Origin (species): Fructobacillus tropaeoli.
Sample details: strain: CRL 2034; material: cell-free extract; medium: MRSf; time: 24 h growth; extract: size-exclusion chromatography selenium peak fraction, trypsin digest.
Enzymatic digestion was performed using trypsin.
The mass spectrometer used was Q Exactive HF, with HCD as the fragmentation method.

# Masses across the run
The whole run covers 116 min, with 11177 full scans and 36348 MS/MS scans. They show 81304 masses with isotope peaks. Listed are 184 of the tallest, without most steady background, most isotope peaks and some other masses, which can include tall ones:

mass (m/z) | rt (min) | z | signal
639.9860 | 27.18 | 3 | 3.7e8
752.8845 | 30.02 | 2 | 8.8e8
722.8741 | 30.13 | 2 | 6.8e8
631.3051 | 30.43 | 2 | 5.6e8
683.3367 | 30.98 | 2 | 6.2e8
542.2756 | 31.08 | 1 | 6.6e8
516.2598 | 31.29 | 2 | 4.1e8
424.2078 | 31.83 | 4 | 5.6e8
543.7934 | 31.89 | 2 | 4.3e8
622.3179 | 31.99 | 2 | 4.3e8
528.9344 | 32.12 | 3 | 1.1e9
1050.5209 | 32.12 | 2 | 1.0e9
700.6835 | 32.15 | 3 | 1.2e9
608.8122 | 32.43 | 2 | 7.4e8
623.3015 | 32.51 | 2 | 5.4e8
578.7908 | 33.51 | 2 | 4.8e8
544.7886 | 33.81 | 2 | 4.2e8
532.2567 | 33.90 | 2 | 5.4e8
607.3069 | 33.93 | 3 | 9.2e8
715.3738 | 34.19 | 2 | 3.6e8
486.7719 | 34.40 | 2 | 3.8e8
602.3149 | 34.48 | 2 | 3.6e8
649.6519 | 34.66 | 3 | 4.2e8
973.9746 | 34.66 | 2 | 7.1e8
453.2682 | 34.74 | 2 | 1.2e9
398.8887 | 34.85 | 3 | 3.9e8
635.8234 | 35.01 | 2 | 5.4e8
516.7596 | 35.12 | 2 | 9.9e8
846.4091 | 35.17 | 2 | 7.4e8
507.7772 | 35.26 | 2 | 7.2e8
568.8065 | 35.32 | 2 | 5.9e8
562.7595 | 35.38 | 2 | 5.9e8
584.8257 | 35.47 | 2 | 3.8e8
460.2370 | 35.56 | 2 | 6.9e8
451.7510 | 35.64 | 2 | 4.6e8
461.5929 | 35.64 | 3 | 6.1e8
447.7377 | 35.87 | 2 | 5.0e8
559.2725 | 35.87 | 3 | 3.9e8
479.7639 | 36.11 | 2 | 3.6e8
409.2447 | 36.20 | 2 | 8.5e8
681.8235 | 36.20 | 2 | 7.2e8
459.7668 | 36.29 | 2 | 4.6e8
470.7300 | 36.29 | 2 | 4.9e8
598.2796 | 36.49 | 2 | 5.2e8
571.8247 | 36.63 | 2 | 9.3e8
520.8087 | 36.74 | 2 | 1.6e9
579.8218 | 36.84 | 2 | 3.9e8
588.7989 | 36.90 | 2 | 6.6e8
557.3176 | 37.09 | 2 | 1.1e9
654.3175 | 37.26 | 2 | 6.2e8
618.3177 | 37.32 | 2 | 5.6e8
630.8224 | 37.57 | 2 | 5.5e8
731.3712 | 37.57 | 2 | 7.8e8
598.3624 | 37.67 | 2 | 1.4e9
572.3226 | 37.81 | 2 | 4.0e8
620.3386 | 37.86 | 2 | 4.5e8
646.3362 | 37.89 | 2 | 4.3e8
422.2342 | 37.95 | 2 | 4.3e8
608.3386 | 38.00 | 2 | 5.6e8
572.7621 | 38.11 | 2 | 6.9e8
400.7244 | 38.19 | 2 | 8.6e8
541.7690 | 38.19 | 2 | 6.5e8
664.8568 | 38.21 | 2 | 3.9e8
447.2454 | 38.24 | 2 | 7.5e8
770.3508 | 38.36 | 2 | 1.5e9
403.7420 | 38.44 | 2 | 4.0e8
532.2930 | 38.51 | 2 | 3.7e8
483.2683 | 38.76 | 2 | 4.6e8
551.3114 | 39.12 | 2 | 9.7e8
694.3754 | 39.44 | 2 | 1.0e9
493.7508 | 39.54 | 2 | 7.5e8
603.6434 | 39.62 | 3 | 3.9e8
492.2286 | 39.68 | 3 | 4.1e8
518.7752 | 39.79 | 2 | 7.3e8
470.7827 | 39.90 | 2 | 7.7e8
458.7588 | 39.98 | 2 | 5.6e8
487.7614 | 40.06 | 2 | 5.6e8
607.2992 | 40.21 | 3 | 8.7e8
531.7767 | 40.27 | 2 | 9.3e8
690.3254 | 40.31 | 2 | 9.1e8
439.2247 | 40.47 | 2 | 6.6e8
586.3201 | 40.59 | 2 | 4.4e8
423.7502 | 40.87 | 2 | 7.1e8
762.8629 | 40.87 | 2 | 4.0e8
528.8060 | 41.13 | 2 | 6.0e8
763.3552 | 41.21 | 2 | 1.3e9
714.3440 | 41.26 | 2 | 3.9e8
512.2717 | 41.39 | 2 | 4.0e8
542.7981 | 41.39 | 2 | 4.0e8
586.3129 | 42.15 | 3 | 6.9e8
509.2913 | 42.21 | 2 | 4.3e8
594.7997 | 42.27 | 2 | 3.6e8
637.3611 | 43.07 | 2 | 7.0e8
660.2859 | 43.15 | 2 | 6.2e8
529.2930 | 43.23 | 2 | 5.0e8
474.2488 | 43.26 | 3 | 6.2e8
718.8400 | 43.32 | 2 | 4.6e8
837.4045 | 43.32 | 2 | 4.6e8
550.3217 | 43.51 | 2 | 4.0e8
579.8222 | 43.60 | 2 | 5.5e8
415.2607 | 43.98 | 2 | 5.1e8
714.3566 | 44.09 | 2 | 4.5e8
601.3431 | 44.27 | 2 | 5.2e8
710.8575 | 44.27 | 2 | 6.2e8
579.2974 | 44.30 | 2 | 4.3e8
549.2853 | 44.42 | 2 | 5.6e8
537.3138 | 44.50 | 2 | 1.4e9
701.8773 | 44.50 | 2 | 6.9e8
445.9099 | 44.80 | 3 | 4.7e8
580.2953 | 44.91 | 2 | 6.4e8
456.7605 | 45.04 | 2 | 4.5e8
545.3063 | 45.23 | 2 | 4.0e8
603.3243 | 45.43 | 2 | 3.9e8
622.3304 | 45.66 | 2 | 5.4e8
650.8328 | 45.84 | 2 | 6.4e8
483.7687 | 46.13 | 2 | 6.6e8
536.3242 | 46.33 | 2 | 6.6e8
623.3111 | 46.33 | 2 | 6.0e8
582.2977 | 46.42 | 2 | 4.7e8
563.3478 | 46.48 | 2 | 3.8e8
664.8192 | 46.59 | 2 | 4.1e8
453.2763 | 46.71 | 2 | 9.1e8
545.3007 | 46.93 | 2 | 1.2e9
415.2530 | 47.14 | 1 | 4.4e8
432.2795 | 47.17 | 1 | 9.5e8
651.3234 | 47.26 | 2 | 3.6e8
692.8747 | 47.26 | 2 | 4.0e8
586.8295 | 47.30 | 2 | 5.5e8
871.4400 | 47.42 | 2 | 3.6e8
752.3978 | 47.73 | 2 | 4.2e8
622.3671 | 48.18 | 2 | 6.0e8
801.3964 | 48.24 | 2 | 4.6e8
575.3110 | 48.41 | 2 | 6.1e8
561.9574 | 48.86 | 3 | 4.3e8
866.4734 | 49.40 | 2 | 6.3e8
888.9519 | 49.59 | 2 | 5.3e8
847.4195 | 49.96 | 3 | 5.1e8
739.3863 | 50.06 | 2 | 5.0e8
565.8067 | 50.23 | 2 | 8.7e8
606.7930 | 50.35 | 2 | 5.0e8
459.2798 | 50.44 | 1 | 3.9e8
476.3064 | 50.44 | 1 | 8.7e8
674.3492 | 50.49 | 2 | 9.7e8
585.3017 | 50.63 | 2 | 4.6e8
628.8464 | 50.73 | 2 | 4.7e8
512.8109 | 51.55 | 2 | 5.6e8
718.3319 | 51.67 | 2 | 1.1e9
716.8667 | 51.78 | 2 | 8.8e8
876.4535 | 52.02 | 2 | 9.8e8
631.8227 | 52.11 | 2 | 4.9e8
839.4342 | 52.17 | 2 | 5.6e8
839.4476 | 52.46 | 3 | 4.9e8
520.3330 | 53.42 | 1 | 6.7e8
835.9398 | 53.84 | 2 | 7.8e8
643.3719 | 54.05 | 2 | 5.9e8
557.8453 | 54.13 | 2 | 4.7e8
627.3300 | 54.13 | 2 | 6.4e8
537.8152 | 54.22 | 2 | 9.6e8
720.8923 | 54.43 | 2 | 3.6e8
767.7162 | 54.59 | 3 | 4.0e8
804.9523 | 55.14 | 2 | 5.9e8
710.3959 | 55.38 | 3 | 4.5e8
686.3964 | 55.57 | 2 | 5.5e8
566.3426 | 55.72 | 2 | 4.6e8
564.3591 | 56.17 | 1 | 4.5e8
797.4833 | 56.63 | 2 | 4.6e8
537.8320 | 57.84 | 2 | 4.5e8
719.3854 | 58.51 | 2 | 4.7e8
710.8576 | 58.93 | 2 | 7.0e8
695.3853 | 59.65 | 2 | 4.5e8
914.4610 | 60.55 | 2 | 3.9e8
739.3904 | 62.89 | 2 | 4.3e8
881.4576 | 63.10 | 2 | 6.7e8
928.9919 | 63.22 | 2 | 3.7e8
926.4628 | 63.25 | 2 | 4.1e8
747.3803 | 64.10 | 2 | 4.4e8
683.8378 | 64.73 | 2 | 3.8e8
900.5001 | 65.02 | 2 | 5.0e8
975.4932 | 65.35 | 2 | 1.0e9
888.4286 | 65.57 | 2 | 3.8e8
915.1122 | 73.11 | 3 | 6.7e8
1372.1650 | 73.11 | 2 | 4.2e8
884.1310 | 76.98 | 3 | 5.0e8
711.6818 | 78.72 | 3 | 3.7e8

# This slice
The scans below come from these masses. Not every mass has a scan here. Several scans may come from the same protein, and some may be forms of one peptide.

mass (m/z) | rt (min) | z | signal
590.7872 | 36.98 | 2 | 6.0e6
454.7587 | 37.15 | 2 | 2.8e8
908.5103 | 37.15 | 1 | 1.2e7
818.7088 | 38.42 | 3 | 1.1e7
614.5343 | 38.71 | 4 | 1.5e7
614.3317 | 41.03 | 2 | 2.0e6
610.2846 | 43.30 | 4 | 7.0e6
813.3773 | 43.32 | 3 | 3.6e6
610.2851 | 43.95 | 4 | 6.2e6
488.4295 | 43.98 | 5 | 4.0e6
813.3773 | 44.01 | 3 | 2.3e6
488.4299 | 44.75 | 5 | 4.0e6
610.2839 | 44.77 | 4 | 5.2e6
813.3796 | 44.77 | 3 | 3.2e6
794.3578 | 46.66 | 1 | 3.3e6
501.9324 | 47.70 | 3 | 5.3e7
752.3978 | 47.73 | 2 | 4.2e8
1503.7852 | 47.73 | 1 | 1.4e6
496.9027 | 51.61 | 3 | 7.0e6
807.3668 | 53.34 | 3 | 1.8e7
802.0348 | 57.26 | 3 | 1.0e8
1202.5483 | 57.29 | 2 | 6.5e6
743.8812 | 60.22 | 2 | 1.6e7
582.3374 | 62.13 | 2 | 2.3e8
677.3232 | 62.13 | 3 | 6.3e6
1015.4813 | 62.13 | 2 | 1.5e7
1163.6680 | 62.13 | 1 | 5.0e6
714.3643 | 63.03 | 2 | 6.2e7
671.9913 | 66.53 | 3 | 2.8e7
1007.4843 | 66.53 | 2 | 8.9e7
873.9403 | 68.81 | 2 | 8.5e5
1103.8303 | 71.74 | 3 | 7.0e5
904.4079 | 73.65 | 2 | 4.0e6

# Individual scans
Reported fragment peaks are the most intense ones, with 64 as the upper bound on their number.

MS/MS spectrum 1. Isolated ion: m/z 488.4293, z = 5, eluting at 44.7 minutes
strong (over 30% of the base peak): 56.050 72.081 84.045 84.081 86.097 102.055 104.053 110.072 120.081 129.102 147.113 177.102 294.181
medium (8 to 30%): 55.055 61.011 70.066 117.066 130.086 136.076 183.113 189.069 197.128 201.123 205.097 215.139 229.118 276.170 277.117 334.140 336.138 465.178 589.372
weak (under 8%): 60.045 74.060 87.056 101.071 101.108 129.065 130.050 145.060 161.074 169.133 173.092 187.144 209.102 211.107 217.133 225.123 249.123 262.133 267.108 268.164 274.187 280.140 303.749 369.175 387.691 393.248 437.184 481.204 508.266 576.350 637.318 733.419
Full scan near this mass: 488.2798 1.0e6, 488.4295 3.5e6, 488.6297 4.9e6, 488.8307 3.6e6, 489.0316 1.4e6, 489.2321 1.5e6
Assignment: MGFEVEAAHHEVAAGQHEVDFK
How sure: 0.90
Source protein: Glutamine synthetase (FTRO_0021440, A0A3F3GY18)
Identified fragments:
  72.08 immonium V
  74.06 y1 2+
  84.05 immonium E-H2O
  84.08 immonium K-NH3
  101.07 immonium Q
  101.11 immonium K
  102.06 immonium E
  104.05 immonium M
  110.07 immonium H
  120.08 immonium F
  129.07 int AG
  129.10 y1-H2O
  130.09 y1-NH3
  147.11 y1
  161.07 a2
  177.10 int GF-CO
  189.07 b2
  201.12 int EV-CO
  205.10 int GF
  209.10 int AH
  211.11 int EV-H2O
  229.12 int EV
  249.12 int FE-CO
  267.11 int HE
  276.17 y2-H2O
  277.12 int FE
  280.14 int AAH
  294.18 y2
  334.14 int GFE
  336.14 b3
  387.69 y6 2+
  437.18 a4
  465.18 b4
  481.20 int HEVD
  637.32 y5

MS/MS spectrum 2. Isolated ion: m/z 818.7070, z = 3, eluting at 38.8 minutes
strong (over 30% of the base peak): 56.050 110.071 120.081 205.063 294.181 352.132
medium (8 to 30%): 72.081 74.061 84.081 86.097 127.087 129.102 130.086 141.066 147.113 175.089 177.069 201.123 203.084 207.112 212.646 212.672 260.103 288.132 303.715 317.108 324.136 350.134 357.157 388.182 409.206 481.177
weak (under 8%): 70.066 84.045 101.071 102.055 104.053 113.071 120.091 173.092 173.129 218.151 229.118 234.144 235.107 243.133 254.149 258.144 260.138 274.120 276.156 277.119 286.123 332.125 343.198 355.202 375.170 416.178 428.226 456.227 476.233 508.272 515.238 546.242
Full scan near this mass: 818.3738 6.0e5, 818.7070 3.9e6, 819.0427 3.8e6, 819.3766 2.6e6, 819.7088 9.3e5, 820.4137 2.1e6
Compared with scan 1, this peptide measures about 15.99 Da heavier. Shared peaks include scan 1's y1, y1 2+ and y2. Moved by the same mass: that scan's b2 to 205.06, b3 to 352.13, b4 to 481.18.
Assignment: M(+15.99)GFEVEAAHHEVAAGQHEVDFK
How sure: 0.90
Source protein: Glutamine synthetase (FTRO_0021440, A0A3F3GY18)
Identified fragments:
  72.08 immonium V
  74.06 y1 2+
  84.05 immonium E-H2O
  84.08 immonium K-NH3
  101.07 immonium Q
  102.06 immonium E
  104.05 immonium M
  110.07 immonium H
  120.08 immonium F
  129.10 y1-H2O
  130.09 y1-NH3
  141.07 b2-CH4SO
  147.11 y1
  177.07 a2
  201.12 int EV-CO
  205.06 b2
  229.12 int EV
  277.12 int FE
  288.13 b3-CH4SO
  294.18 y2
  324.14 a3
  352.13 b3
  409.21 y3
  481.18 b4
  508.27 y4

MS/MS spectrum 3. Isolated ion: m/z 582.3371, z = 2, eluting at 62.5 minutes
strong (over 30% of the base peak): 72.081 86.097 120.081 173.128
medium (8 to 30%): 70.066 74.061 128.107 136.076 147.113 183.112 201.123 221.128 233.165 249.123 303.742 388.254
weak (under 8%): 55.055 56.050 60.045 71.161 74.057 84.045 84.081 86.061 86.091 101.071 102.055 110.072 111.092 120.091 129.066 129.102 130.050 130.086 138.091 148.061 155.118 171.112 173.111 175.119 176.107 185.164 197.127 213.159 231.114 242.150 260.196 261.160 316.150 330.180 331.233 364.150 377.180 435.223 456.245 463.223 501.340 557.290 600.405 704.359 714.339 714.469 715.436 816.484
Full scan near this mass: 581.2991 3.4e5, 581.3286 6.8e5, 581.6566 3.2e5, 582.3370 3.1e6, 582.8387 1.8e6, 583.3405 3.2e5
Assignment: VTFTDVLGAIK
How sure: 0.99
Source protein: Glutamine synthetase (FTRO_0021440, A0A3F3GY18)
Identified fragments:
  72.08 immonium V
  74.06 immonium T
  84.08 immonium K-NH3
  86.10 immonium L/I
  101.07 int GA-CO
  120.08 immonium F
  129.07 int GA
  129.10 y1-H2O
  130.09 y1-NH3
  147.11 y1
  171.11 int LG
  173.13 a2
  183.11 b2-H2O
  185.16 int VL-CO
  201.12 b2
  213.16 int VL
  221.13 int TF-CO
  231.11 int TF-H2O
  242.15 int LGA
  249.12 int TF
  260.20 y2
  316.15 int TDV
  330.18 b3-H2O
  331.23 y3
  364.15 int FTD
  388.25 y4
  501.34 y5
  600.41 y6
  715.44 y7
  816.48 y8

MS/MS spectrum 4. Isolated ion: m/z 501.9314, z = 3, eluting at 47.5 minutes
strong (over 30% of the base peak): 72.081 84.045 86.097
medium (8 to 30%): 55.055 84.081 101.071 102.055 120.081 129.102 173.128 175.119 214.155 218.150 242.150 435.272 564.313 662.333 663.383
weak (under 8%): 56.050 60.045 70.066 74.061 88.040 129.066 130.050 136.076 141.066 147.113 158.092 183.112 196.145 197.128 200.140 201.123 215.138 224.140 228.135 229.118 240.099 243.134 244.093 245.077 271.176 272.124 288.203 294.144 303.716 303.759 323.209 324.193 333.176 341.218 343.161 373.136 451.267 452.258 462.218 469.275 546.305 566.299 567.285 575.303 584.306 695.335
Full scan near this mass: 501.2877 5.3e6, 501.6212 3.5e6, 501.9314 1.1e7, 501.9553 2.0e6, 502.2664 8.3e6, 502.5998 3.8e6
Assignment: QIVQDEQVEFIR
How sure: 0.99
Source protein: Glutamine synthetase (FTRO_0021440, A0A3F3GY18)
Identified fragments:
  72.08 immonium V
  84.05 immonium E-H2O
  86.10 immonium L/I
  88.04 immonium D
  101.07 a1
  102.06 immonium E
  120.08 immonium F
  158.09 y1-NH3
  175.12 y1
  200.14 int VQ-CO
  201.12 int VE-CO
  214.16 a2
  224.14 b2-H2O
  228.14 int VQ
  229.12 int VE
  242.15 b2
  244.09 int QD
  245.08 int DE
  271.18 y2-NH3
  288.20 y2
  323.21 b3-H2O
  324.19 b3-NH3
  341.22 b3
  343.16 int VQD
  373.14 int QDE
  435.27 y3
  451.27 b4-H2O
  469.28 b4
  546.31 y4-H2O
  564.31 y4
  584.31 b5
  663.38 y5
  695.34 b6-H2O

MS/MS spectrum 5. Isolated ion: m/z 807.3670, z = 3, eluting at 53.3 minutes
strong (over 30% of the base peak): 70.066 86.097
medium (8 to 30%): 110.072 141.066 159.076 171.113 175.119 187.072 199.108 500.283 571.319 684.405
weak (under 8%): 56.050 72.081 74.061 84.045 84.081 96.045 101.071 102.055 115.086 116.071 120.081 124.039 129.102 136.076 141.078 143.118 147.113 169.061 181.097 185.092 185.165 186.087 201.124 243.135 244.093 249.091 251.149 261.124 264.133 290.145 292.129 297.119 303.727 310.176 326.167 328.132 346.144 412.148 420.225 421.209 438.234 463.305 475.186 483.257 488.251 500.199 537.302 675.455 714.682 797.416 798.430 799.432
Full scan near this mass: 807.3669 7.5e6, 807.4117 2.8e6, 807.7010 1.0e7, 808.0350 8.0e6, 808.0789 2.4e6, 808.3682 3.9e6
Assignment: GEPTM(+15.99)ELNDHGNYFDLAPLDR
How sure: 0.90
Source protein: Glutamine synthetase (FTRO_0021440, A0A3F3GY18)
Identified fragments:
  70.07 immonium P
  74.06 immonium T
  84.05 immonium E-H2O
  86.10 immonium L/I
  102.06 immonium E
  110.07 immonium H
  120.08 immonium F
  136.08 immonium Y
  159.08 a2
  169.06 b2-H2O
  171.11 int PT-CO
  175.12 y1
  181.10 int PT-H2O
  187.07 b2
  199.11 int PT
  243.14 int EL
  249.09 int TM(+15.99)
  290.15 y2
  328.13 int PTM(+15.99)-H2O
  346.14 int PTM(+15.99)
  475.19 int EPTM(+15.99)
  483.26 y4-NH3
  500.28 y4
  571.32 y5
  684.41 y6
  799.43 y7

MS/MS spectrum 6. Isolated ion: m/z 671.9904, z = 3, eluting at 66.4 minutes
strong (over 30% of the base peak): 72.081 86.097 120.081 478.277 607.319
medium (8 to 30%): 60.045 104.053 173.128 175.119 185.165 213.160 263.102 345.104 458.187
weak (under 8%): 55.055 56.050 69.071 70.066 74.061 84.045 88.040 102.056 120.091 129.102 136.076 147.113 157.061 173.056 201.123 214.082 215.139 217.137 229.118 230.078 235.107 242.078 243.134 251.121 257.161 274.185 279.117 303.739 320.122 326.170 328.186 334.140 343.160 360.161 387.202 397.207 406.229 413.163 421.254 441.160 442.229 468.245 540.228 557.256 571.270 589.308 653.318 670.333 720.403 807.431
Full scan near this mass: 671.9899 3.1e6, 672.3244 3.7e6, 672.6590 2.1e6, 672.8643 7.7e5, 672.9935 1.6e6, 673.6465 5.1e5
Assignment: VLDNDLMFDGSSIEGFVR
How sure: 0.99
Source protein: Glutamine synthetase (FTRO_0021440, A0A3F3GY18)
Identified fragments:
  60.05 immonium S
  72.08 immonium V
  84.05 immonium E-H2O
  86.10 immonium L/I
  88.04 immonium D
  102.06 immonium E
  104.05 immonium M
  120.08 immonium F
  173.06 int DG
  173.13 int SI-CO
  175.12 y1
  185.17 a2
  201.12 int SI
  213.16 b2
  215.14 int IE-CO
  229.12 int LD
  230.08 int DN
  235.11 int FD-CO
  243.13 int IE
  251.12 int MF-CO
  257.16 y2-NH3
  263.10 int FD
  274.19 y2
  279.12 int MF
  320.12 int FDG
  328.19 b3
  334.14 int EGF
  343.16 int LDN
  345.10 int DND
  360.16 int DLM
  421.25 y3
  442.23 b4
  458.19 int LDND
  478.28 y4
  540.23 b5-NH3
  557.26 b5
  589.31 y5-H2O
  607.32 y5
  653.32 b6-NH3
  720.40 y6
  807.43 y7

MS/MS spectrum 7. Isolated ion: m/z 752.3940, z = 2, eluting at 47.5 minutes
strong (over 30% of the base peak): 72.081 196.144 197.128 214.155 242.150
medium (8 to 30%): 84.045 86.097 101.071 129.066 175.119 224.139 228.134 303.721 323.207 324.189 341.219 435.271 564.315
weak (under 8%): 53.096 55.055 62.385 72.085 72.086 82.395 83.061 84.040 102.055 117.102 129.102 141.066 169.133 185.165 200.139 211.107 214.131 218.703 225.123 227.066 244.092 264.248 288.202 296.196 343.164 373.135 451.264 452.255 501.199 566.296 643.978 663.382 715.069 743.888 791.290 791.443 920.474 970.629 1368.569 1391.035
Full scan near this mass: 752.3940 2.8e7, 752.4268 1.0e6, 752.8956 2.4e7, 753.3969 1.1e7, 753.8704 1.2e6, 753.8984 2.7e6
The same neutral mass as scan 4, at another charge and at about the same time. Shared peaks include that scan's b2, b3, y1, y2, y3, y4 and y5.
Assignment: QIVQDEQVEFIR
How sure: 0.99
Source protein: Glutamine synthetase (FTRO_0021440, A0A3F3GY18)
Identified fragments:
  72.08 immonium V
  84.05 immonium E-H2O
  86.10 immonium L/I
  101.07 a1
  102.06 immonium E
  175.12 y1
  200.14 int VQ-CO
  214.16 a2
  224.14 b2-H2O
  225.12 b2-NH3
  228.13 int VQ
  242.15 b2
  244.09 int QD
  288.20 y2
  323.21 b3-H2O
  324.19 b3-NH3
  341.22 b3
  343.16 int VQD
  373.14 int QDE
  435.27 y3
  451.26 b4-H2O
  452.26 b4-NH3
  564.32 y4
  566.30 b5-H2O
  663.38 y5
  743.89 precursor-NH3 2+
  791.44 y6

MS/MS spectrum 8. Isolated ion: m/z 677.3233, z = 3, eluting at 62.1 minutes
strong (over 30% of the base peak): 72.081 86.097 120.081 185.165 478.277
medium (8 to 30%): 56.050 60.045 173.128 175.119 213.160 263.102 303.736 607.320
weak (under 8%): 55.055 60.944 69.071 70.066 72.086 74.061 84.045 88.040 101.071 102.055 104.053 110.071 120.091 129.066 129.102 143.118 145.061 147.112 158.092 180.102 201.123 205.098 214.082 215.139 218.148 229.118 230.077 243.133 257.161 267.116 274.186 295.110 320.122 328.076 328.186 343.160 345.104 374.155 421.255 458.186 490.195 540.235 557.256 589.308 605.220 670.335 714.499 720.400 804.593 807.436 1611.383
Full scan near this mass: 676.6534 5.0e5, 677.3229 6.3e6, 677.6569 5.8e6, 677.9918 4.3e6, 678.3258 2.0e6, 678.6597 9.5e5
Against scan 6, this peptide measures about 16.00 Da heavier. Shared peaks include that scan's b5, y1, y2, y3, y4, y5, y6 and y7.
Assignment: VLDNDLM(+15.99)FDGSSIEGFVR
How sure: 0.99
Source protein: Glutamine synthetase (FTRO_0021440, A0A3F3GY18)
Identified fragments:
  60.05 immonium S
  72.08 immonium V
  84.05 immonium E-H2O
  86.10 immonium L/I
  88.04 immonium D
  102.06 immonium E
  104.05 immonium M
  120.08 immonium F
  145.06 int GS
  158.09 y1-NH3
  173.13 int SI-CO
  175.12 y1
  185.17 a2
  201.12 int SI
  205.10 int GF
  213.16 b2
  215.14 int IE-CO
  229.12 int LD
  230.08 int DN
  243.13 int IE
  257.16 y2-NH3
  263.10 int FD
  267.12 int M(+15.99)F-CO
  274.19 y2
  295.11 int M(+15.99)F
  320.12 int FDG
  328.19 b3
  343.16 int LDN
  345.10 int DND
  421.26 y3
  458.19 int LDND
  478.28 y4
  490.20 int NDLM(+15.99)
  540.24 b5-NH3
  557.26 b5
  589.31 y5-H2O
  607.32 y5
  670.34 b6
  720.40 y6
  807.44 y7

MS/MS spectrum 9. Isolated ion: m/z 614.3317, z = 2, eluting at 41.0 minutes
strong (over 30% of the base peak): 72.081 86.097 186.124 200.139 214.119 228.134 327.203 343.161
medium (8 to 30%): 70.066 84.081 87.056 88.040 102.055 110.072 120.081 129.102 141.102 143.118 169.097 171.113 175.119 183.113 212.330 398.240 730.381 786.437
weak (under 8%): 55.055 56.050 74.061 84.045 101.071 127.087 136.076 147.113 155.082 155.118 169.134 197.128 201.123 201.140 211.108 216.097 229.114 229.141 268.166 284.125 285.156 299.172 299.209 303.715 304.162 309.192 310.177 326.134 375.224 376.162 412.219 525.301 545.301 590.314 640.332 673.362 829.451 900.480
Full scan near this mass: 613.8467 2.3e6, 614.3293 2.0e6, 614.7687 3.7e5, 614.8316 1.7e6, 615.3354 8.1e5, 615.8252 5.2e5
Assignment: NVEVPVSQLDK
How sure: 0.99
Source protein: Glutamine synthetase (FTRO_0021440, A0A3F3GY18)
Identified fragments:
  70.07 immonium P
  72.08 immonium V
  84.05 immonium E-H2O
  84.08 immonium K-NH3
  86.10 immonium L/I
  87.06 a1
  88.04 immonium D
  101.07 immonium Q
  102.06 immonium E
  129.10 y1-H2O
  147.11 y1
  186.12 a2
  214.12 b2
  326.13 b3-NH3
  343.16 b3
  375.22 y3
  412.22 int PVSQ
  525.30 int PVSQL
  590.31 y5
  640.33 int PVSQLD
  786.44 y7
Likely co-fragmented peptide: NLVAVGQQIER (2+, m/z 613.85): y1 175.12, b2 228.13, y2 304.16, b3 327.20, b4 398.24, y4 545.30, y5 673.36, y6 730.38, y7 829.45

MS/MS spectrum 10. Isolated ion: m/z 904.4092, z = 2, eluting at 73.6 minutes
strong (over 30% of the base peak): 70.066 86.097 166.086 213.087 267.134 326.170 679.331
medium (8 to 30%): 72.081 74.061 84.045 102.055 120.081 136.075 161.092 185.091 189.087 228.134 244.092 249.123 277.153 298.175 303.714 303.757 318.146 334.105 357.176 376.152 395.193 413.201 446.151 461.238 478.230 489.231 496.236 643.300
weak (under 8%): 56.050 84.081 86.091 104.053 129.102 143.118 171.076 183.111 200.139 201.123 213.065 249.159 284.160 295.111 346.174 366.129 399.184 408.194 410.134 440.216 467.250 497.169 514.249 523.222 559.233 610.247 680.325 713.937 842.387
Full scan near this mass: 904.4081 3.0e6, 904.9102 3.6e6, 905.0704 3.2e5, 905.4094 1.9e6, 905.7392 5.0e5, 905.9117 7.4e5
Assignment: INESDMYLYPDLSTF
How sure: 0.99
Source protein: Glutamine synthetase (FTRO_0021440, A0A3F3GY18)
Identified fragments:
  70.07 immonium P
  74.06 immonium T
  84.05 immonium E-H2O
  86.10 immonium L/I
  102.06 immonium E
  104.05 immonium M
  120.08 immonium F
  136.08 immonium Y
  166.09 y1
  200.14 a2
  228.13 b2
  249.12 y2-H2O
  267.13 y2
  326.17 int PDL
  334.11 int SDM
  357.18 b3
  376.15 int YPD
  408.19 int MYL
  410.13 int DMY
  413.20 int PDLS
  440.22 int YLY
  446.15 int NESD
  467.25 y4
  489.23 int LYPD
  497.17 int SDMY
  514.25 int PDLST
  523.22 int DMYL
  559.23 b5
  679.33 y6
  842.39 y7

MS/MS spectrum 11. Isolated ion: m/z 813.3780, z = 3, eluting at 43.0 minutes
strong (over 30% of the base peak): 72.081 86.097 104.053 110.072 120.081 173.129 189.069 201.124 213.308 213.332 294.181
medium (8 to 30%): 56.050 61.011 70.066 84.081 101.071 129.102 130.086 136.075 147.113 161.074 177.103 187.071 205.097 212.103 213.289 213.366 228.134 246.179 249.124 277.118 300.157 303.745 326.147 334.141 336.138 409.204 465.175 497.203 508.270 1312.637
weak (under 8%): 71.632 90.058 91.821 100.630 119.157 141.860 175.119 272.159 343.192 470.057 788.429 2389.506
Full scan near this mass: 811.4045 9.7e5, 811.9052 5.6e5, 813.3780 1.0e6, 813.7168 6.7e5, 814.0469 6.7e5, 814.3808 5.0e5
Same neutral mass as scan 1, at another charge, but 2 min earlier. Recurring here: scan 1's b2, b3, b4, y1 and y2.
Assignment: MGFEVEAAHHEVAAGQHEVDFK
How sure: 0.90
Source protein: Glutamine synthetase (FTRO_0021440, A0A3F3GY18)
Identified fragments:
  72.08 immonium V
  84.08 immonium K-NH3
  101.07 immonium Q
  104.05 immonium M
  110.07 immonium H
  120.08 immonium F
  129.10 y1-H2O
  130.09 y1-NH3
  147.11 y1
  161.07 a2
  189.07 b2
  294.18 y2
  300.16 int VEA
  334.14 int GFE
  336.14 b3
  409.20 y3
  465.18 b4
  508.27 y4
  1312.64 y12-NH3

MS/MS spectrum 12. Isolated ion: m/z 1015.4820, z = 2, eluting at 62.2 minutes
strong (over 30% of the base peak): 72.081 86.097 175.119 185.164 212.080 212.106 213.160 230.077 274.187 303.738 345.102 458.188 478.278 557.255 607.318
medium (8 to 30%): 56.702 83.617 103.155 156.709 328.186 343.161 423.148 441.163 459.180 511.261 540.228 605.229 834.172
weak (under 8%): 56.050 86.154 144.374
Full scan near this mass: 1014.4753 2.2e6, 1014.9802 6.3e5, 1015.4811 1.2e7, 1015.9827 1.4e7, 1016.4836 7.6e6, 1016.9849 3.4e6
Same neutral mass as scan 8, in a different charge state and at about the same time. Recurring here: that scan's b2, b3, b5, y1, y2, y4 and y5.
Assignment: VLDNDLM(+15.99)FDGSSIEGFVR
How sure: 0.90
Source protein: Glutamine synthetase (FTRO_0021440, A0A3F3GY18)
Identified fragments:
  72.08 immonium V
  86.10 immonium L/I
  175.12 y1
  185.16 a2
  213.16 b2
  230.08 int DN
  274.19 y2
  328.19 b3
  343.16 int LDN
  345.10 int DND
  458.19 int LDND
  478.28 y4
  540.23 b5-NH3
  557.26 b5
  607.32 y5

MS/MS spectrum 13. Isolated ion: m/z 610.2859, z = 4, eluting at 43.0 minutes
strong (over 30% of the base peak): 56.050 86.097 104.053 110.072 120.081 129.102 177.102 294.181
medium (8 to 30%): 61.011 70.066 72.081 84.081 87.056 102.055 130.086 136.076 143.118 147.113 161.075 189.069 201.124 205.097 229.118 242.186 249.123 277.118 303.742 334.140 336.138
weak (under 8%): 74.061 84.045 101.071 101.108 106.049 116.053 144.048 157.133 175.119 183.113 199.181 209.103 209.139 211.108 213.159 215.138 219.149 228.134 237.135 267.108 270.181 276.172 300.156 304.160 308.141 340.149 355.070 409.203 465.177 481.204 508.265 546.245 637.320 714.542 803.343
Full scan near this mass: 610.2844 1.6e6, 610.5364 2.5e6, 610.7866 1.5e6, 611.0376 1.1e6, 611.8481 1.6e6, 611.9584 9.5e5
Same neutral mass as scan 11, at another charge and at about the same time. The peaks in common include scan 11's b2, b3, b4, y1 and y2.
Assignment: MGFEVEAAHHEVAAGQHEVDFK
How sure: 0.90
Source protein: Glutamine synthetase (FTRO_0021440, A0A3F3GY18)
Identified fragments:
  72.08 immonium V
  74.06 y1 2+
  84.05 immonium E-H2O
  84.08 immonium K-NH3
  101.07 immonium Q
  101.11 immonium K
  102.06 immonium E
  104.05 immonium M
  110.07 immonium H
  120.08 immonium F
  129.10 y1-H2O
  130.09 y1-NH3
  147.11 y1
  161.08 a2
  177.10 int GF-CO
  189.07 b2
  201.12 int EV-CO
  205.10 int GF
  209.10 int AH
  211.11 int EV-H2O
  229.12 int EV
  249.12 int FE-CO
  267.11 int HE
  276.17 y2-H2O
  277.12 int FE
  294.18 y2
  300.16 int VEA
  308.14 a3
  334.14 int GFE
  336.14 b3
  465.18 b4
  481.20 int HEVD
  637.32 y5

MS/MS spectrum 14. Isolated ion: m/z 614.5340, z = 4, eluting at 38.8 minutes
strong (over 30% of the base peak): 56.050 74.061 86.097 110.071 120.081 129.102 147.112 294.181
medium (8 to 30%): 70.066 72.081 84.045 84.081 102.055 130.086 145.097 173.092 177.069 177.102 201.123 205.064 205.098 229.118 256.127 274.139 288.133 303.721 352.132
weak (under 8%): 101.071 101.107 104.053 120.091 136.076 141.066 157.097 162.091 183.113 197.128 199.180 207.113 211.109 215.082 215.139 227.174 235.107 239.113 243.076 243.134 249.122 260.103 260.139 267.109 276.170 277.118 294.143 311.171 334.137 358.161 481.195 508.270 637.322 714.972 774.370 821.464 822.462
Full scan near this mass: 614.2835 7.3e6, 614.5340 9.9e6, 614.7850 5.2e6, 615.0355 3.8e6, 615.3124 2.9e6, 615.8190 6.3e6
Assignment: M(+15.99)GFEVEAAHHEVAAGQHEVDFK isolated at M+1
How sure: 0.80
Source protein: Glutamine synthetase (FTRO_0021440, A0A3F3GY18), if the peptide is right
Identified fragments:
  72.08 immonium V
  74.06 y1 2+
  84.05 immonium E-H2O
  84.08 immonium K-NH3
  101.07 immonium Q
  101.11 immonium K
  102.06 immonium E
  104.05 immonium M
  110.07 immonium H
  120.08 immonium F
  129.10 y1-H2O
  130.09 y1-NH3
  141.07 b2-CH4SO
  147.11 y1
  177.07 a2
  177.10 int GF-CO
  201.12 int EV-CO
  205.06 b2
  205.10 int GF
  211.11 int EV-H2O
  229.12 int EV
  239.11 int HE-CO
  249.12 int FE-CO
  267.11 int HE
  276.17 y2-H2O
  277.12 int FE
  288.13 b3-CH4SO
  294.18 y2
  334.14 int GFE
  352.13 b3
  358.16 int EVE
  508.27 y4
  637.32 y5
  774.37 y6

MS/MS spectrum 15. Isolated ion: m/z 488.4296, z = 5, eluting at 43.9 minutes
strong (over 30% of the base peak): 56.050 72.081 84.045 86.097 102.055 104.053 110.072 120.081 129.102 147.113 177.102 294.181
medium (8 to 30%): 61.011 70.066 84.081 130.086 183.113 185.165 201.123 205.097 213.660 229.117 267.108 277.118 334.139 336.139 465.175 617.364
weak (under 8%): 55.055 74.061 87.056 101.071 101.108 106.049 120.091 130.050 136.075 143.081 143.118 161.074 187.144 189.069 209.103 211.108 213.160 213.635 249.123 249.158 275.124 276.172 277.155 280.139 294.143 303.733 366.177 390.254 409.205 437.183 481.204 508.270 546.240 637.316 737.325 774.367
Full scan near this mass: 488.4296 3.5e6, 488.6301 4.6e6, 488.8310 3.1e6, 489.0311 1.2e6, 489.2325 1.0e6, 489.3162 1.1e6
The same neutral mass as scan 11, at another charge. Shared peaks include scan 11's b2, b3, b4, y1, y2, y3 and y4.
Assignment: MGFEVEAAHHEVAAGQHEVDFK
How sure: 0.90
Source protein: Glutamine synthetase (FTRO_0021440, A0A3F3GY18)
Identified fragments:
  72.08 immonium V
  74.06 y1 2+
  84.05 immonium E-H2O
  84.08 immonium K-NH3
  101.07 immonium Q
  101.11 immonium K
  102.06 immonium E
  104.05 immonium M
  110.07 immonium H
  120.08 immonium F
  129.10 y1-H2O
  130.09 y1-NH3
  143.08 int AA
  147.11 y1
  161.07 a2
  177.10 int GF-CO
  189.07 b2
  201.12 int EV-CO
  205.10 int GF
  209.10 int AH
  211.11 int EV-H2O
  229.12 int EV
  249.12 int FE-CO
  267.11 int HE
  275.12 int HH
  276.17 y2-H2O
  277.12 int FE
  277.16 y2-NH3
  280.14 int AAH
  294.18 y2
  334.14 int GFE
  336.14 b3
  366.18 int HEV
  409.21 y3
  437.18 a4
  465.18 b4
  481.20 int HEVD
  508.27 y4
  546.24 b5-H2O
  637.32 y5
  774.37 y6

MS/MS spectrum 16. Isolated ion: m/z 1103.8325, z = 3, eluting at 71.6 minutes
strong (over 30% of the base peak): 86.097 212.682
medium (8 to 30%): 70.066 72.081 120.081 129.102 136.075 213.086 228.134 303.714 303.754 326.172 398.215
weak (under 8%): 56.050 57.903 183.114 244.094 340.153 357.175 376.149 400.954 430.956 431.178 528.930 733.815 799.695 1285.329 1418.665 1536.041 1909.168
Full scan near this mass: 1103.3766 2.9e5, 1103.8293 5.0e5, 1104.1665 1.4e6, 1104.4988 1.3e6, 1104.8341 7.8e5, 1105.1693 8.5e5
Assignment: INESDM(+15.99)YLYPDLSTFM(+15.99)IFPWATDEHGGK
How sure: 0.60
Source protein: Glutamine synthetase (FTRO_0021440, A0A3F3GY18), if the peptide is right
Identified fragments:
  70.07 immonium P
  86.10 immonium L/I
  120.08 immonium F
  129.10 y1-H2O
  136.08 immonium Y
  213.09 int PD
  228.13 b2
  244.09 int NE
  326.17 int PDL
  340.15 b3-NH3
  357.18 b3
  376.15 int YPD
  398.22 y4

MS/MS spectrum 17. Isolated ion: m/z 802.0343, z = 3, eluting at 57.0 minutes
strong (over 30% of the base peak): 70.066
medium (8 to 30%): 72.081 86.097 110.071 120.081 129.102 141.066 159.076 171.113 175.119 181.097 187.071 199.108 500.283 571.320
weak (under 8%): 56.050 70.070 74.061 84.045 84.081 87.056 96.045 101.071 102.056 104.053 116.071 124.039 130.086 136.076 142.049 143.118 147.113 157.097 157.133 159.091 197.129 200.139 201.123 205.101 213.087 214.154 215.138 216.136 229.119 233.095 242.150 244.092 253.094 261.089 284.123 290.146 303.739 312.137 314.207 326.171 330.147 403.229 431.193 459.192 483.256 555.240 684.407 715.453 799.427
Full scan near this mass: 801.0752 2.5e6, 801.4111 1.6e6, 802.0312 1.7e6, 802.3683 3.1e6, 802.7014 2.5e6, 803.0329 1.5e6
Compared with scan 5, the neutral mass is about 16.00 Da lighter. Recurring here: that scan's b2, y1, y2, y4, y5, y6 and y7.
Assignment: GEPTMELNDHGNYFDLAPLDR
How sure: 0.90
Source protein: Glutamine synthetase (FTRO_0021440, A0A3F3GY18)
Identified fragments:
  70.07 immonium P
  74.06 immonium T
  84.05 immonium E-H2O
  86.10 immonium L/I
  87.06 immonium N
  102.06 immonium E
  104.05 immonium M
  110.07 immonium H
  120.08 immonium F
  136.08 immonium Y
  159.08 a2
  171.11 int PT-CO
  175.12 y1
  181.10 int PT-H2O
  187.07 b2
  199.11 int PT
  201.12 int DL-CO
  205.10 int TM-CO
  229.12 int DL
  233.10 int TM
  253.09 int DH
  261.09 int ME
  284.12 b3
  290.15 y2
  312.14 int PTM-H2O
  326.17 int PLD
  330.15 int PTM
  403.23 y3
  459.19 int EPTM
  483.26 y4-NH3
  500.28 y4
  571.32 y5
  684.41 y6
  799.43 y7

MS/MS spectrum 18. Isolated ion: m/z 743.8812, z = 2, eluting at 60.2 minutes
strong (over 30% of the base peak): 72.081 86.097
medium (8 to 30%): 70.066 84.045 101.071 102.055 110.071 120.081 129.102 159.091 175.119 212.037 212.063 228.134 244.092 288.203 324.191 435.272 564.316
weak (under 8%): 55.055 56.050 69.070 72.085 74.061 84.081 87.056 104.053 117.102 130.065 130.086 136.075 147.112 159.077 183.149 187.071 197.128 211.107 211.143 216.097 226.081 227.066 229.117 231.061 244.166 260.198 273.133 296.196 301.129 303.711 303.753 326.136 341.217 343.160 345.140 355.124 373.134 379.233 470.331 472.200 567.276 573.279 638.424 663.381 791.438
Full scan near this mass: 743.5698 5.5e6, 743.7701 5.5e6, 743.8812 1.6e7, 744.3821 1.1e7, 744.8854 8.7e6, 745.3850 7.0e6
Against scan 4, the neutral mass is about 17.02 Da lighter. Recurring here: scan 4's y1, y2, y3, y4 and y5. Shifted by that mass: that scan's b3 to 324.19, b5 to 567.28.
Assignment: (-17.03)-QIVQDEQVEFIR
How sure: 0.99
Source protein: Glutamine synthetase (FTRO_0021440, A0A3F3GY18)
Identified fragments:
  72.08 immonium V
  84.05 a1
  86.10 immonium L/I
  101.07 immonium Q
  102.06 immonium E
  120.08 immonium F
  175.12 y1
  197.13 a2
  211.11 int VE-H2O
  216.10 int QD-CO
  228.13 int VQ
  229.12 int VE
  244.09 int QD
  288.20 y2
  296.20 a3
  324.19 b3
  341.22 int IVQ
  343.16 int VQD
  355.12 int QDE-H2O
  373.13 int QDE
  435.27 y3
  472.20 int VQDE
  564.32 y4
  567.28 b5
  573.28 y9-H2O 2+
  663.38 y5
  791.44 y6

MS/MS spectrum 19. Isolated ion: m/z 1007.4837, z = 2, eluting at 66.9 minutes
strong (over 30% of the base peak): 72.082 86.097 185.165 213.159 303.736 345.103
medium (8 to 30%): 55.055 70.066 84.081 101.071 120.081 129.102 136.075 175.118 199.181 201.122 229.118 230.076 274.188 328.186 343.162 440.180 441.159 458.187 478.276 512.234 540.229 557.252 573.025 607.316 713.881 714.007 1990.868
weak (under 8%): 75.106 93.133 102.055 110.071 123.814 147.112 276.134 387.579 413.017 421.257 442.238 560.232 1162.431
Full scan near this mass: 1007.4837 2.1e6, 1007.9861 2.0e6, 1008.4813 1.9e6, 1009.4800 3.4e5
Same neutral mass as scan 6, at another charge and at about the same time. Recurring here: scan 6's b3, b4, b5, y1, y2, y3, y4 and y5.
Assignment: VLDNDLMFDGSSIEGFVR
How sure: 0.99
Source protein: Glutamine synthetase (FTRO_0021440, A0A3F3GY18)
Identified fragments:
  72.08 immonium V
  86.10 immonium L/I
  102.06 immonium E
  120.08 immonium F
  175.12 y1
  185.17 a2
  201.12 int SI
  213.16 b2
  229.12 int LD
  230.08 int DN
  274.19 y2
  328.19 b3
  343.16 int LDN
  345.10 int DND
  421.26 y3
  442.24 b4
  458.19 int LDND
  478.28 y4
  540.23 b5-NH3
  557.25 b5
  607.32 y5

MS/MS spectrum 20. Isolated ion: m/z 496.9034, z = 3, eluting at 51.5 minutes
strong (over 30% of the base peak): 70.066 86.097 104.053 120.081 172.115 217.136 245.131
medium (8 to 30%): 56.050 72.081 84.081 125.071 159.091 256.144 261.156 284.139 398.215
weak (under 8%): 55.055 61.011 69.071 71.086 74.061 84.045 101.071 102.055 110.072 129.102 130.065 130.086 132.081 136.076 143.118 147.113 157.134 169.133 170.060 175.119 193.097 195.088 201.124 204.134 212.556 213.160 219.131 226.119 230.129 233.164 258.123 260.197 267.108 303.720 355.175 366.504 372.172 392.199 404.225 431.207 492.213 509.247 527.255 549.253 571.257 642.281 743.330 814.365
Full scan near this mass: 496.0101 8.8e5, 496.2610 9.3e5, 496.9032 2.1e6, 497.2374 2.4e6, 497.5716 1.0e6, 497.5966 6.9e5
Assignment: MIFPWATDEHGGK
How sure: 0.99
Source protein: Glutamine synthetase (FTRO_0021440, A0A3F3GY18)
Identified fragments:
  70.07 immonium P
  74.06 y1 2+
  84.05 immonium E-H2O
  84.08 immonium K-NH3
  86.10 immonium L/I
  102.06 immonium E
  104.05 immonium M
  110.07 immonium H
  120.08 immonium F
  129.10 y1-H2O
  130.09 y1-NH3
  147.11 y1
  159.09 immonium W
  195.09 int HG
  204.13 y2
  217.14 a2
  230.13 int WA-CO
  245.13 b2
  256.14 int PW-CO
  258.12 int WA
  261.16 y3
  267.11 int EH
  284.14 int PW
  355.18 int PWA
  366.50 y10 3+
  372.17 y7 2+
  392.20 b3
  398.22 y4
  431.21 int FPW
  492.21 y9-NH3 2+
  509.25 y5-H2O
  527.26 y5
  549.25 y10 2+
  642.28 y6
  743.33 y7
  814.37 y8

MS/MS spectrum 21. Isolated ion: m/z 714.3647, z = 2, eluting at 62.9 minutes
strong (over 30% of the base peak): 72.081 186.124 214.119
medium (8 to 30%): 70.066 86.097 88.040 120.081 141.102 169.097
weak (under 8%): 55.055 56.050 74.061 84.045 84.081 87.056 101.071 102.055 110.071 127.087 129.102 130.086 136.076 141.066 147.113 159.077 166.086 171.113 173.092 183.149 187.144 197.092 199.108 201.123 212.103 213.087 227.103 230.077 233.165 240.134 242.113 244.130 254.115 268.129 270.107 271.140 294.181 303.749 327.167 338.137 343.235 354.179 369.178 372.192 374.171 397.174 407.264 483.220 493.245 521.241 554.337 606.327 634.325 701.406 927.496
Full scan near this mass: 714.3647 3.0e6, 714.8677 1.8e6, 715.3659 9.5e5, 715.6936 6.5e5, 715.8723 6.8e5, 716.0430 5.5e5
Assignment: NVGTEPEFFLFK
How sure: 0.99
Source protein: Glutamine synthetase (FTRO_0021440, A0A3F3GY18)
Identified fragments:
  70.07 immonium P
  72.08 immonium V
  74.06 immonium T
  84.05 immonium E-H2O
  84.08 immonium K-NH3
  86.10 immonium L/I
  87.06 a1
  102.06 immonium E
  120.08 immonium F
  129.10 y1-H2O
  130.09 y1-NH3
  141.07 int GT-H2O
  147.11 y1
  159.08 int GT
  186.12 a2
  197.09 b2-NH3
  199.11 int EP-CO
  214.12 b2
  227.10 int EP
  254.12 b3-NH3
  271.14 b3
  294.18 y2
  354.18 b4-H2O
  372.19 b4
  374.17 int PEF
  407.26 y3
  483.22 b5-H2O
  521.24 int PEFF
  554.34 y4
  634.33 int PEFFL
  701.41 y5
  927.50 y7

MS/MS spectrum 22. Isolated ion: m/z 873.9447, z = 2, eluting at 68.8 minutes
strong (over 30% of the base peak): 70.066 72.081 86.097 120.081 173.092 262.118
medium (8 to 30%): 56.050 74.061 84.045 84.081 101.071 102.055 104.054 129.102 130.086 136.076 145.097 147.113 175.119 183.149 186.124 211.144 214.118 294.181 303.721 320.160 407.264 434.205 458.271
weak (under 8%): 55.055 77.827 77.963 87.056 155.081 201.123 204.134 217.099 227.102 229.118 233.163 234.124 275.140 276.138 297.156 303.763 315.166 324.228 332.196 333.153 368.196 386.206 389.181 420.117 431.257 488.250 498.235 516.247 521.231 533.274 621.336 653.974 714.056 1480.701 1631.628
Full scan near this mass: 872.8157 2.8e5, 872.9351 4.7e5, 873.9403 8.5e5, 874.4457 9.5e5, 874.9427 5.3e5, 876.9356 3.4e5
Relative to scan 21, this peptide measures about 319.16 Da heavier. Recurring here: that scan's y1, y2 and y3. Shifted by that mass: scan 21's b2 to 533.27 (b5 here).
Assignment: TAFNVGTEPEFFLFK
How sure: 0.99
Source protein: Glutamine synthetase (FTRO_0021440, A0A3F3GY18)
Identified fragments:
  70.07 immonium P
  72.08 immonium V
  74.06 a1
  84.05 immonium E-H2O
  84.08 immonium K-NH3
  86.10 immonium L/I
  87.06 immonium N
  102.06 immonium E
  120.08 immonium F
  129.10 y1-H2O
  130.09 y1-NH3
  145.10 a2
  147.11 y1
  155.08 b2-H2O
  173.09 b2
  186.12 int NV-CO
  214.12 int NV
  227.10 int EP
  234.12 int FN-CO
  262.12 int FN
  294.18 y2
  320.16 b3
  333.15 int AFN
  407.26 y3
  434.21 b4
  516.25 b5-NH3
  533.27 b5

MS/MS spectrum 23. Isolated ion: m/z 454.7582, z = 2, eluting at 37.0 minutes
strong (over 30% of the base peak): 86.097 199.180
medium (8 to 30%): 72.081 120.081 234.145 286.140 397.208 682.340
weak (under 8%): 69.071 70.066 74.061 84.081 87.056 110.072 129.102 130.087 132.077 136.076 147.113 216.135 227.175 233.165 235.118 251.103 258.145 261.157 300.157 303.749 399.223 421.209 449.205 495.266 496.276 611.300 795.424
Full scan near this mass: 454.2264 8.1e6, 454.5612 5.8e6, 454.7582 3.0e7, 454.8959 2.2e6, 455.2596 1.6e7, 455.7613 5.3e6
Assignment: LIADVYSK
How sure: 0.99
Source protein: Glutamine synthetase (FTRO_0021440, A0A3F3GY18)
Identified fragments:
  72.08 immonium V
  84.08 immonium K-NH3
  86.10 immonium L/I
  129.10 y1-H2O
  130.09 y1-NH3
  136.08 immonium Y
  147.11 y1
  199.18 a2
  216.14 y2-H2O
  227.18 b2
  234.15 y2
  251.10 int YS
  286.14 int ADV
  300.16 int IAD
  397.21 y3
  399.22 int IADV
  449.21 int ADVY
  496.28 y4
  611.30 y5
  682.34 y6
  795.42 y7

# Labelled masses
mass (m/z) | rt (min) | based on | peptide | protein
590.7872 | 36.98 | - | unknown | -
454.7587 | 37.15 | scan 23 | LIADVYSK | Glutamine synthetase (A0A3F3GY18)
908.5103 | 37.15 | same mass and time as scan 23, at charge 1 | LIADVYSK | Glutamine synthetase (A0A3F3GY18)
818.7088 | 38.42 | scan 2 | M(+15.99)GFEVEAAHHEVAAGQHEVDFK | Glutamine synthetase (A0A3F3GY18)
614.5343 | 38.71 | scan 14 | M(+15.99)GFEVEAAHHEVAAGQHEVDFK isolated at M+1 (uncertain) | Glutamine synthetase (A0A3F3GY18), if the peptide is right
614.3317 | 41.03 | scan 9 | NVEVPVSQLDK | Glutamine synthetase (A0A3F3GY18)
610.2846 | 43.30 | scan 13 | MGFEVEAAHHEVAAGQHEVDFK | Glutamine synthetase (A0A3F3GY18)
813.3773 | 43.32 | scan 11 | MGFEVEAAHHEVAAGQHEVDFK | Glutamine synthetase (A0A3F3GY18)
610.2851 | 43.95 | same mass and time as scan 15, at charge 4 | MGFEVEAAHHEVAAGQHEVDFK | Glutamine synthetase (A0A3F3GY18)
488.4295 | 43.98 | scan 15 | MGFEVEAAHHEVAAGQHEVDFK | Glutamine synthetase (A0A3F3GY18)
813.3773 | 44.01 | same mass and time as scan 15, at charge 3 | MGFEVEAAHHEVAAGQHEVDFK | Glutamine synthetase (A0A3F3GY18)
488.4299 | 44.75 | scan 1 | MGFEVEAAHHEVAAGQHEVDFK | Glutamine synthetase (A0A3F3GY18)
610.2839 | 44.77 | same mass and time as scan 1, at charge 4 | MGFEVEAAHHEVAAGQHEVDFK | Glutamine synthetase (A0A3F3GY18)
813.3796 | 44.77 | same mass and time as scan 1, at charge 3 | MGFEVEAAHHEVAAGQHEVDFK | Glutamine synthetase (A0A3F3GY18)
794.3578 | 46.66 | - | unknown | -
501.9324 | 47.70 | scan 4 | QIVQDEQVEFIR | Glutamine synthetase (A0A3F3GY18)
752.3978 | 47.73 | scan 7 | QIVQDEQVEFIR | Glutamine synthetase (A0A3F3GY18)
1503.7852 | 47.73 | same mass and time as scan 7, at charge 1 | QIVQDEQVEFIR | Glutamine synthetase (A0A3F3GY18)
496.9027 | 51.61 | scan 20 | MIFPWATDEHGGK | Glutamine synthetase (A0A3F3GY18)
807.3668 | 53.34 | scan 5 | GEPTM(+15.99)ELNDHGNYFDLAPLDR | Glutamine synthetase (A0A3F3GY18)
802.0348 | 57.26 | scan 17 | GEPTMELNDHGNYFDLAPLDR | Glutamine synthetase (A0A3F3GY18)
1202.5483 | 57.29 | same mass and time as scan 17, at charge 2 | GEPTMELNDHGNYFDLAPLDR | Glutamine synthetase (A0A3F3GY18)
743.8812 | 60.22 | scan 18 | (-17.03)-QIVQDEQVEFIR | Glutamine synthetase (A0A3F3GY18)
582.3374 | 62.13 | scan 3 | VTFTDVLGAIK | Glutamine synthetase (A0A3F3GY18)
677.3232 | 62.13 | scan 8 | VLDNDLM(+15.99)FDGSSIEGFVR | Glutamine synthetase (A0A3F3GY18)
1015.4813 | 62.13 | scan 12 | VLDNDLM(+15.99)FDGSSIEGFVR | Glutamine synthetase (A0A3F3GY18)
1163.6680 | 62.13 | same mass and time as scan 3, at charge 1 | VTFTDVLGAIK | Glutamine synthetase (A0A3F3GY18)
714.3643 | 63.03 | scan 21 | NVGTEPEFFLFK | Glutamine synthetase (A0A3F3GY18)
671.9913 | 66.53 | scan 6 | VLDNDLMFDGSSIEGFVR | Glutamine synthetase (A0A3F3GY18)
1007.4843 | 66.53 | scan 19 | VLDNDLMFDGSSIEGFVR | Glutamine synthetase (A0A3F3GY18)
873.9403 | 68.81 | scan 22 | TAFNVGTEPEFFLFK | Glutamine synthetase (A0A3F3GY18)
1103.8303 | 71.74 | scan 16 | INESDM(+15.99)YLYPDLSTFM(+15.99)IFPWATDEHGGK (uncertain) | Glutamine synthetase (A0A3F3GY18), if the peptide is right
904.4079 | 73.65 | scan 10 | INESDMYLYPDLSTF | Glutamine synthetase (A0A3F3GY18)

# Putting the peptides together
- Scans 1, 2, 3, 4, 5, 6, 7, 8, 9, 10, 11, 12, 13, 15, 17, 18, 19, 20, 21, 22 and 23: 11 peptides of Glutamine synthetase (FTRO_0021440, A0A3F3GY18). These scans cover residues 13-92, 96-103, 129-143, 148-168 and 183-204 of its 450 residues. Scans 14 and 16 may belong here too.